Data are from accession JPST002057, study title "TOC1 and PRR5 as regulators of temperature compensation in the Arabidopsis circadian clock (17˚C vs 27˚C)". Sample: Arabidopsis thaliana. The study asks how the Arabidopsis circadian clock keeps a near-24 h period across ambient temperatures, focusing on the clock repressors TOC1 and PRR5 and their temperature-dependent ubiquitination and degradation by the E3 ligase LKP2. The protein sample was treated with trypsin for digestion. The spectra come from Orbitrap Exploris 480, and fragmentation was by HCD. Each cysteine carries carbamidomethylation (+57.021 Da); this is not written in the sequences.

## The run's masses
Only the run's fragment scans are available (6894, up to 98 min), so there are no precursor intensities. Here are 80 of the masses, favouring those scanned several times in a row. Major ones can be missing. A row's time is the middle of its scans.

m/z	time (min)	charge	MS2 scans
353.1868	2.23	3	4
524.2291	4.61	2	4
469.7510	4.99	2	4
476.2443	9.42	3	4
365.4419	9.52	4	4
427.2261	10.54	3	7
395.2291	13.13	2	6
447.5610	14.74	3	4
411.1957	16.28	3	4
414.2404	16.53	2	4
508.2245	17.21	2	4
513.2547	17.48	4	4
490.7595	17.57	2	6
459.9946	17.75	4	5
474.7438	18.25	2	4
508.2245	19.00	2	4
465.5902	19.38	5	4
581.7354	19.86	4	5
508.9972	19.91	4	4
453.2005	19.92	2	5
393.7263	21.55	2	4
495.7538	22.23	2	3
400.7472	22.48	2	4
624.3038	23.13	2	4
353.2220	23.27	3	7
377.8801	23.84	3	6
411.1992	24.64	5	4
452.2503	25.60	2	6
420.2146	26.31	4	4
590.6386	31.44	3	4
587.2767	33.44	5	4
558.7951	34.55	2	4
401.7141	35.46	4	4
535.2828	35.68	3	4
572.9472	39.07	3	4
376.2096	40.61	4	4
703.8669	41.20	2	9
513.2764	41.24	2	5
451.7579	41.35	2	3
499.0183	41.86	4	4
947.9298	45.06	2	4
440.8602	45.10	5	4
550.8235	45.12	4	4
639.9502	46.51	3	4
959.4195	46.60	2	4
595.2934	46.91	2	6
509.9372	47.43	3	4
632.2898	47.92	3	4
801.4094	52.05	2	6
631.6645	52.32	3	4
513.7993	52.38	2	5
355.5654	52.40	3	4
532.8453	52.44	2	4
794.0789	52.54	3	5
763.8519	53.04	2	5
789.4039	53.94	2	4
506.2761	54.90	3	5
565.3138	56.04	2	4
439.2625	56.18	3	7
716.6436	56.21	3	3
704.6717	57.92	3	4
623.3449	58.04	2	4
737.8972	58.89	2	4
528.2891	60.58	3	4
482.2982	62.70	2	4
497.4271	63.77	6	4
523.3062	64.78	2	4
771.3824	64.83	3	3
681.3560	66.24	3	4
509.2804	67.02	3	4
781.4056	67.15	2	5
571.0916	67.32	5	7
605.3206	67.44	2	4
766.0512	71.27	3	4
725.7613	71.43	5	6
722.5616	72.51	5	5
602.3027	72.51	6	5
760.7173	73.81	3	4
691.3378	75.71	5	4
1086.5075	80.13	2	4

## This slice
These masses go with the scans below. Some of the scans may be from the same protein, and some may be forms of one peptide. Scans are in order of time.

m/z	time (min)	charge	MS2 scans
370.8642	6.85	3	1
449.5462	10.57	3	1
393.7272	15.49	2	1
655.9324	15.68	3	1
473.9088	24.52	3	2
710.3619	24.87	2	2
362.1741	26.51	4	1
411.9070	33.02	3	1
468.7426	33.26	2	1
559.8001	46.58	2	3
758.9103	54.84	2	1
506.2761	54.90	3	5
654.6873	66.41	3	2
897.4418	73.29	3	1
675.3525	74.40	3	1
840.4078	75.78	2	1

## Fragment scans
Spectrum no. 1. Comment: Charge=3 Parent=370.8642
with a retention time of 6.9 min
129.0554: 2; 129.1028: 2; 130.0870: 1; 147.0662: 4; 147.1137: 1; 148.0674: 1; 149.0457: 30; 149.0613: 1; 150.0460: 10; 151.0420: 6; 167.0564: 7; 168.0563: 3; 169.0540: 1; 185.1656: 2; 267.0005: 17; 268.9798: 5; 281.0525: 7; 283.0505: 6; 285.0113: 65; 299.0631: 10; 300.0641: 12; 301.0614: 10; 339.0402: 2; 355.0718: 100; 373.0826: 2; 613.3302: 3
Rank 1: LVEEHGAVEK
ID confidence: 0.60
Runners-up: something else, 0.40
Identified fragments: 129.10 [y1-H2O], 130.09 [y1-NH3], 147.11 [y1], 185.17 [a2]

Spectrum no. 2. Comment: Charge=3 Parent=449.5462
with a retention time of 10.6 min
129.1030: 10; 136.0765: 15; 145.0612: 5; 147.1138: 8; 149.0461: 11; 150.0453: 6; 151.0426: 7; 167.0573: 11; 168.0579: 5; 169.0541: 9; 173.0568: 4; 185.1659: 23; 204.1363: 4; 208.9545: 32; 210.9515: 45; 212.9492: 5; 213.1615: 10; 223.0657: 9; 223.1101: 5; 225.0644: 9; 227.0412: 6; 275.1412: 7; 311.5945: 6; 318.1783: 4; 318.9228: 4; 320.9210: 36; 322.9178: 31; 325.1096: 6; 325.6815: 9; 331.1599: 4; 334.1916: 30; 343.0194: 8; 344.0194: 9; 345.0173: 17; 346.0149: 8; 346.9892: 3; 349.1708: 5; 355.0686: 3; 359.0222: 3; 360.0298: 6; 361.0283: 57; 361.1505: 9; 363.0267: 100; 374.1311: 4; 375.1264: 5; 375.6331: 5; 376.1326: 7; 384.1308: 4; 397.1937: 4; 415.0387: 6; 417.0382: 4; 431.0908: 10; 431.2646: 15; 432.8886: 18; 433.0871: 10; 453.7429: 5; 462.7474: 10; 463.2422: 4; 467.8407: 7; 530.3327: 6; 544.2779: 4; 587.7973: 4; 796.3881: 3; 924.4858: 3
Rank 1: DGSYGSGRPWHK
ID confidence: 0.90
Identified fragments: 129.10 [y1-H2O], 136.08 [Y immonium], 145.06 [a2], 147.11 [y1], 173.06 [b2], 453.74 [y8-H2O++], 462.75 [y8++], 544.28 [y9++], 587.80 [y10++], 924.49 [y8]

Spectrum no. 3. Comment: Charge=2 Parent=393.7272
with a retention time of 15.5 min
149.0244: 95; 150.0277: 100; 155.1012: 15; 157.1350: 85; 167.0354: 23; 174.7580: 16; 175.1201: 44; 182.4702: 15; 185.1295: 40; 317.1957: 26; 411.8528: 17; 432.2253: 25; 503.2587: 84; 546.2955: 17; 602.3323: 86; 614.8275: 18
Rank 1: ALVADAAR
ID confidence: 0.99
Identified fragments: 157.14 [a2], 175.12 [y1], 185.13 [b2], 317.20 [y3], 432.23 [y4], 503.26 [y5], 602.33 [y6]

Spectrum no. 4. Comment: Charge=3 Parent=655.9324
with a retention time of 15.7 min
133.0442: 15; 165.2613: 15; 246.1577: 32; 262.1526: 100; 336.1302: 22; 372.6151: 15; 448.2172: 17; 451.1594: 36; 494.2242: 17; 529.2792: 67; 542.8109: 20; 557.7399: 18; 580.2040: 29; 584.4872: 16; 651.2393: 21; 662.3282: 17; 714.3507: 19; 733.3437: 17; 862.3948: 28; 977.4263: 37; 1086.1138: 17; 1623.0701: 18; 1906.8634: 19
Rank 1: NSSGAQDSTDECNAPADAR
ID confidence: 0.60
Runners-up: something else, 0.40
Identified fragments: 133.04 [C(cam) immonium], 246.16 [y2], 529.28 [y5], 714.35 [y7]

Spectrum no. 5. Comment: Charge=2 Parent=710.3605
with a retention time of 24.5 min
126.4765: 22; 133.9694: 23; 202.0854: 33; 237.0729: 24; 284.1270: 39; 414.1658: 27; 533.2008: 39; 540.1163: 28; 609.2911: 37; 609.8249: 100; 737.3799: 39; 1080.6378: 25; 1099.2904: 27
Rank 1: SNPGEVVKPDSYK
ID confidence: 0.90
Identified fragments: 202.09 [b2], 609.29 [y5], 609.82 [y11++], 737.38 [y6]

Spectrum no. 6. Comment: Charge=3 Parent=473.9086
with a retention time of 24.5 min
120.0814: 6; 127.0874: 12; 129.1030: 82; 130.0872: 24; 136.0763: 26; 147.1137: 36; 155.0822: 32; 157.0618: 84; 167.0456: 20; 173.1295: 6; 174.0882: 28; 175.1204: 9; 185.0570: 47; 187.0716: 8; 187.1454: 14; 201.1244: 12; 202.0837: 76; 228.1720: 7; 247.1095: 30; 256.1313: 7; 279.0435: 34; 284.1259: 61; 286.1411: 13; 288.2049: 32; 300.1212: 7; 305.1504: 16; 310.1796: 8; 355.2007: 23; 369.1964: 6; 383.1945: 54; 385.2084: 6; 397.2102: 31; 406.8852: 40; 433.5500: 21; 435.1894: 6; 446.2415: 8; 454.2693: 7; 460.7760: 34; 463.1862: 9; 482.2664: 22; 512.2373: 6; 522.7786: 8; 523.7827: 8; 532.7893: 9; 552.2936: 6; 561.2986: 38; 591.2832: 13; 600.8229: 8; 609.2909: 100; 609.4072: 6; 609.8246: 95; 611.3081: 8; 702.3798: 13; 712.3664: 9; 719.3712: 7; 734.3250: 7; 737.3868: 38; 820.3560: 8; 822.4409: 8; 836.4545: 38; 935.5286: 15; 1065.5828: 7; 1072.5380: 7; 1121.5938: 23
The same neutral mass as scan 5, in a different charge state and at about the same time. Shared peaks include scan 5's b2, y5, y6 and y11++.
Rank 1: SNPGEVVKPDSYK
ID confidence: 0.99
Identified fragments: 127.09 [internal PG-CO], 129.10 [y1-H2O], 130.09 [y1-NH3], 136.08 [Y immonium], 147.11 [y1], 155.08 [internal PG], 174.09 [a2], 185.06 [b2-NH3], 187.07 [internal GE], 202.08 [b2], 228.17 [internal VK], 284.13 [internal PGE], 286.14 [internal GEV], 300.12 [internal PDS], 305.15 [y5++], 310.18 [y2], 369.20 [y6++], 383.19 [internal PGEV], 385.21 [internal GEVV], 397.21 [y3], 406.89 [y11+++], 463.19 [internal PDSY], 482.27 [internal PGEVV], 512.24 [y4], 523.78 [y9-H2O++], 532.79 [y9++], 552.29 [y10-H2O++], 561.30 [y10++], 591.28 [y5-H2O], 600.82 [y11-H2O++], 609.29 [y5], 609.82 [y11++], 719.37 [y6-H2O], 737.39 [y6], 836.45 [y7], 935.53 [y8], 1121.59 [y10]

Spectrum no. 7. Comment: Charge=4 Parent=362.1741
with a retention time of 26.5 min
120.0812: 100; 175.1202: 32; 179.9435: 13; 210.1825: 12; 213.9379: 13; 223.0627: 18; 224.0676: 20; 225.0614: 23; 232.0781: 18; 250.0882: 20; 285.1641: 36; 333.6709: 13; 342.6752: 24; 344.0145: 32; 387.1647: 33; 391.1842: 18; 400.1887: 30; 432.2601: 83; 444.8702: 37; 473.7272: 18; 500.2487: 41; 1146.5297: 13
Rank 1: IRDDFDDHGSLR
ID confidence: 0.99
Identified fragments: 120.08 [F immonium], 175.12 [y1], 285.16 [y5++], 333.67 [y6-H2O++], 342.68 [y6++], 387.16 [internal RDD], 391.18 [y7-H2O++], 400.19 [y7++], 432.26 [y4], 444.87 [y11+++], 473.73 [y8++], 500.25 [b4]

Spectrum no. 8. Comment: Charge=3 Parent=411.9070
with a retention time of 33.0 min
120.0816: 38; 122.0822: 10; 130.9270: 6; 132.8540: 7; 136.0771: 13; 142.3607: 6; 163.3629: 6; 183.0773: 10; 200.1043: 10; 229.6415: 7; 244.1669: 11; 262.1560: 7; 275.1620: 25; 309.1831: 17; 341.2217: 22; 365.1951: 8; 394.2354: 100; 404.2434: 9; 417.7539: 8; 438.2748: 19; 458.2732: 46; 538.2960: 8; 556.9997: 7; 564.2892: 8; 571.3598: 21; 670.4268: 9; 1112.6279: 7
Rank 1: AQINHVLPVSR
ID confidence: 0.99
Identified fragments: 183.08 [b2-NH3], 200.10 [b2], 229.64 [y4++], 262.16 [y2], 365.20 [internal INH], 404.24 [y7++], 458.27 [y4], 564.29 [b5], 571.36 [y5], 670.43 [y6]

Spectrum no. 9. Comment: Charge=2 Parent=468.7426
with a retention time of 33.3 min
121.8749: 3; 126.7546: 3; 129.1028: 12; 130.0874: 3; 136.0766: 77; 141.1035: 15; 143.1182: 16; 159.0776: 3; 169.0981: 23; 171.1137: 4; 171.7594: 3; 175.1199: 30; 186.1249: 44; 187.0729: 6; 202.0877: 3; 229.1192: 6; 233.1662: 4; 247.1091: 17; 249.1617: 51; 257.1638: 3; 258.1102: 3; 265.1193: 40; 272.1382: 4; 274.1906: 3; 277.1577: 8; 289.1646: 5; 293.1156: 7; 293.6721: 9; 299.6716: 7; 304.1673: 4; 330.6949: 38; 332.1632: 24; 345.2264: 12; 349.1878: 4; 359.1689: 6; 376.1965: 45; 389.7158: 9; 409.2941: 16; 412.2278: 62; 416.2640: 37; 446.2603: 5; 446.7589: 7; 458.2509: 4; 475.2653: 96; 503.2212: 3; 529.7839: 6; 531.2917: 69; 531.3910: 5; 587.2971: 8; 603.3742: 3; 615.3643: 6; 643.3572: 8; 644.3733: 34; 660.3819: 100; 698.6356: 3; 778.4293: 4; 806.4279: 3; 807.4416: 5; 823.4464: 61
Rank 1: EYIDAAVR
ID confidence: 0.99
Identified fragments: 136.08 [Y immonium], 175.12 [y1], 257.16 [y2-NH3], 258.11 [internal DAA], 265.12 [a2], 274.19 [y2], 293.12 [b2], 345.23 [y3], 416.26 [y4], 503.22 [b4-H2O], 531.29 [y5], 644.37 [y6], 807.44 [y7]

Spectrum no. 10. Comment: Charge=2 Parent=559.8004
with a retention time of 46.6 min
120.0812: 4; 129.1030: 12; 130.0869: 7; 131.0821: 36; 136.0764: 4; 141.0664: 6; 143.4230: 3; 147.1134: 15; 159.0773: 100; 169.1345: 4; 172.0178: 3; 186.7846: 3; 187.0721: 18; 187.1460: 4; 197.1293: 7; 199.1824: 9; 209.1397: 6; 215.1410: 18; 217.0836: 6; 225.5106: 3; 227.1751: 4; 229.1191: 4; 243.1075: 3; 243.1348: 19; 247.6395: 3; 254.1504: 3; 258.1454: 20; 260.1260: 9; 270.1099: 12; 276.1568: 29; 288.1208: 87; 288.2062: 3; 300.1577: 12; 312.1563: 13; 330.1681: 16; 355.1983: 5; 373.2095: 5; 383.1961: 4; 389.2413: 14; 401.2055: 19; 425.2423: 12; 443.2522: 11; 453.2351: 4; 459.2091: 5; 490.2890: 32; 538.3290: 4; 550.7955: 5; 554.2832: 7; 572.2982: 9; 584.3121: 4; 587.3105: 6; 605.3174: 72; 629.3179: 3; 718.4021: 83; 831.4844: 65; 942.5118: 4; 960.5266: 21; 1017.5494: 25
Rank 1: TGELIDTIEK
ID confidence: 0.99
Identified fragments: 129.10 [y1-H2O], 130.09 [y1-NH3], 131.08 [a2], 141.07 [b2-H2O], 147.11 [y1], 159.08 [b2], 187.07 [internal GE], 187.15 [internal TI-CO], 197.13 [internal TI-H2O], 199.18 [internal LI-CO], 215.14 [internal TI], 217.08 [internal DT], 227.18 [internal LI], 229.12 [internal ID], 243.13 [internal EL], 258.15 [y2-H2O], 260.13 [a3], 270.11 [b3-H2O], 276.16 [y2], 288.12 [b3], 300.16 [internal GEL], 312.16 [internal IDT-H2O], 330.17 [internal IDT], 373.21 [a4], 383.20 [b4-H2O], 389.24 [y3], 401.21 [b4], 443.25 [internal LIDT], 459.21 [internal DTIE], 490.29 [y4], 550.80 [precursor-H2O++], 587.31 [y5-H2O], 605.32 [y5], 629.32 [b6], 718.40 [y6], 831.48 [y7], 942.51 [y8-H2O], 960.53 [y8], 1017.55 [y9]

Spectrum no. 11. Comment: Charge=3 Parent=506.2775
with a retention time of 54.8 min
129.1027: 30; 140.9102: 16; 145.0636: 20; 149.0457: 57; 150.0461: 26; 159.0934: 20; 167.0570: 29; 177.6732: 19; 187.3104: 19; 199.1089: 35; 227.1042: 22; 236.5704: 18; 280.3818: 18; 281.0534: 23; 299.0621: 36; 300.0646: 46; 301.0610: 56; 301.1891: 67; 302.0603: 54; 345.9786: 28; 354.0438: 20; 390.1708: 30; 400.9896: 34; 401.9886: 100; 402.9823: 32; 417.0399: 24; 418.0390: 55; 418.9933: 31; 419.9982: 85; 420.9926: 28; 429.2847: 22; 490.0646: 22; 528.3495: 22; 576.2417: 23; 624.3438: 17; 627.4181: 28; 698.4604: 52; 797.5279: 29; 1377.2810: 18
Rank 1: GSPEYWVAVVKPGK
ID confidence: 0.99
Identified fragments: 129.10 [y1-H2O], 145.06 [b2], 159.09 [W immonium], 301.19 [y3], 429.28 [y4], 528.35 [y5], 627.42 [y6], 698.46 [y7], 797.53 [y8]

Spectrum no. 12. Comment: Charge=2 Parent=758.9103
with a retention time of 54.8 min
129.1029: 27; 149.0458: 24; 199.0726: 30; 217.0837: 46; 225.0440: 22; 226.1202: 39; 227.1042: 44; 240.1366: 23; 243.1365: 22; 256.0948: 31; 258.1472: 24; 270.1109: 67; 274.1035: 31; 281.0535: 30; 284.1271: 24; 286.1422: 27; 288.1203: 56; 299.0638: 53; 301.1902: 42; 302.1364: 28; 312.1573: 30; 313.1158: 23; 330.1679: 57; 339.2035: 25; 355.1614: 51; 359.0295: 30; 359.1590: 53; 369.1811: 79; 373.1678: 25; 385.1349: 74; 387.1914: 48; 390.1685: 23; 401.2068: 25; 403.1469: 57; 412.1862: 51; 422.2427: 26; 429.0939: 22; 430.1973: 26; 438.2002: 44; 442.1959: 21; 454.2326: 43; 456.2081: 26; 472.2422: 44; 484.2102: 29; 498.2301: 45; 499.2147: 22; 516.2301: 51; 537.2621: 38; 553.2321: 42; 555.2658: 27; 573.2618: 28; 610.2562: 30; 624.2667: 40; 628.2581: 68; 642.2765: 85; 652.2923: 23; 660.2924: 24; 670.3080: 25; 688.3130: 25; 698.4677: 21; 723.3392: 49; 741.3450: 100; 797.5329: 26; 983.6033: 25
The same neutral mass as scan 11, at another charge and at about the same time. Shared peaks include that scan's y3, y7 and y8.
Rank 1: GSPEYWVAVVKPGK
ID confidence: 0.90
Identified fragments: 129.10 [y1-H2O], 301.19 [y3], 698.47 [y7], 797.53 [y8], 983.60 [y9]

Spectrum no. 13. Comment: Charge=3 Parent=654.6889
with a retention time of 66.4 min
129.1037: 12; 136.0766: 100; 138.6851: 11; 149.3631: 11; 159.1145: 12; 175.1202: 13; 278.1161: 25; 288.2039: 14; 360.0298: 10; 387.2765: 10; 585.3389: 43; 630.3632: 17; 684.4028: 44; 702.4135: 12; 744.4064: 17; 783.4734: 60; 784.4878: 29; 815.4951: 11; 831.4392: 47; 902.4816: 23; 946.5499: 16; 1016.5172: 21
Rank 1: TRVLDVVYNASNNELVR
ID confidence: 0.90
Identified fragments: 136.08 [Y immonium], 175.12 [y1], 278.12 [internal YN], 387.28 [y3], 585.34 [b5], 630.36 [y5], 684.40 [b6], 744.41 [y6], 783.47 [b7], 831.44 [y7], 902.48 [y8], 946.55 [b8], 1016.52 [y9]

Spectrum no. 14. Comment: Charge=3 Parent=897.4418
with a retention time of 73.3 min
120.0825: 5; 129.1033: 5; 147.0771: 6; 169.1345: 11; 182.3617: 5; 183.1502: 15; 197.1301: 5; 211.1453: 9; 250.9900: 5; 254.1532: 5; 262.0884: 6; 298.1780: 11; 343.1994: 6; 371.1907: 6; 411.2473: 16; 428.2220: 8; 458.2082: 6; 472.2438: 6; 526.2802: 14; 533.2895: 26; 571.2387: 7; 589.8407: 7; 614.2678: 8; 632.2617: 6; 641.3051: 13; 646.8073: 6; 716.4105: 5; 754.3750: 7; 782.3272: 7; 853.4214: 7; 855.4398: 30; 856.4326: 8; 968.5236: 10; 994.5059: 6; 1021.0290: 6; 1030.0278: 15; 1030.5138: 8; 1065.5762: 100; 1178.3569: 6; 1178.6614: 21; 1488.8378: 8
Rank 1: SSPVTCPEASADGPGVLPITIDDHVR
ID confidence: 0.99
Identified fragments: 147.08 [a2], 169.13 [internal PV-CO], 183.15 [internal LP-CO], 197.13 [internal PV], 211.15 [internal LP], 254.15 [internal PGV], 262.09 [internal TC], 298.18 [internal PVT], 343.20 [a4], 371.19 [b4], 411.25 [y3], 428.22 [y7++], 458.21 [internal PVTC], 472.24 [b5], 526.28 [y4], 533.29 [y9++], 571.24 [internal PEASAD], 589.84 [y10++], 614.27 [b6-H2O], 632.26 [b6], 641.31 [y5], 716.41 [y13++], 754.38 [y6], 855.44 [y7], 968.52 [y8], 1021.03 [y20-H2O++], 1030.03 [y20++], 1065.58 [y9], 1178.66 [y10], 1488.84 [y14]

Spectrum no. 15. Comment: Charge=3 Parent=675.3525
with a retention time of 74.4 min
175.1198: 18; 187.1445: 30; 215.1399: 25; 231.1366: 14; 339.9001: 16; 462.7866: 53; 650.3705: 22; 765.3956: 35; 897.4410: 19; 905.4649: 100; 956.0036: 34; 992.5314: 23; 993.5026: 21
Rank 1: LTSSLREPFDIDQAYLR
ID confidence: 0.90
Identified fragments: 175.12 [y1], 187.14 [a2], 215.14 [b2], 650.37 [y5], 765.40 [y6], 905.46 [y15++], 993.50 [y8]

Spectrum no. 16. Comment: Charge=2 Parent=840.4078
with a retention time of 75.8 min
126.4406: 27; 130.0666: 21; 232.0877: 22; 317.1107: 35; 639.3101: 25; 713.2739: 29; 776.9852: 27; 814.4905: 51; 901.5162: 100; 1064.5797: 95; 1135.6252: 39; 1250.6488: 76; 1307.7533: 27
Rank 1: SDNLDAYSGIELLNR
ID confidence: 0.90
Identified fragments: 317.11 [b3], 814.49 [y7], 901.52 [y8], 1064.58 [y9], 1135.63 [y10], 1250.65 [y11]

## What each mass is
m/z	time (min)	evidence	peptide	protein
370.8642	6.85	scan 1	LVEEHGAVEK (uncertain)	Clustered mitochondria protein homolog (A0A7G2EQQ3), if the peptide is right
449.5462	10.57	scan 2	DGSYGSGRPWHK	Dentin sialophosphoprotein-like protein (Q9FGR1)
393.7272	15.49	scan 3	ALVADAAR	BRR2C
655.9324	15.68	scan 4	NSSGAQDSTDECNAPADAR (uncertain)	GBF-interacting protein 1 N-terminal domain-containing protein (Q9LVK1), if the peptide is right
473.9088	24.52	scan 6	SNPGEVVKPDSYK	ATJ3
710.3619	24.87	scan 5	SNPGEVVKPDSYK	ATJ3
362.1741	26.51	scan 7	IRDDFDDHGSLR	FIPS5
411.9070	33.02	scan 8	AQINHVLPVSR	Dentin sialophosphoprotein-like protein (Q9FGR1)
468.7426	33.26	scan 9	EYIDAAVR	RPS3A (or a close relative)
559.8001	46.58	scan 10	TGELIDTIEK	RPL24
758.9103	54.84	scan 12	GSPEYWVAVVKPGK	rpl16
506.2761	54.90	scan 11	GSPEYWVAVVKPGK	rpl16
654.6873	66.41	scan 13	TRVLDVVYNASNNELVR	RPS8A
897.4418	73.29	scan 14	SSPVTCPEASADGPGVLPITIDDHVR	GBF-interacting protein 1 N-terminal domain-containing protein (Q9LVK1)
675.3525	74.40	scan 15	LTSSLREPFDIDQAYLR	BRR2C
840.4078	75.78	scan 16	SDNLDAYSGIELLNR	GBF-interacting protein 1 N-terminal domain-containing protein (Q9LVK1)

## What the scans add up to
- Scans 2 and 8: 2 peptides of Dentin sialophosphoprotein-like protein (At5g52530, Q9FGR1). These scans cover residues 111-121 and 551-562 of its 828 residues.
- Scans 3 and 15: 2 peptides of DExH-box ATP-dependent RNA helicase DExH14 (BRR2C, Q9FNQ1). These scans cover residues 79-95 and 982-989 of its 2157 residues.
- Scans 14 and 16: 2 peptides of GBF-interacting protein 1 N-terminal domain-containing protein (Q9LVK1). These scans cover residues 465-490 and 515-529 of its 870 residues. Scan 4 may belong here too.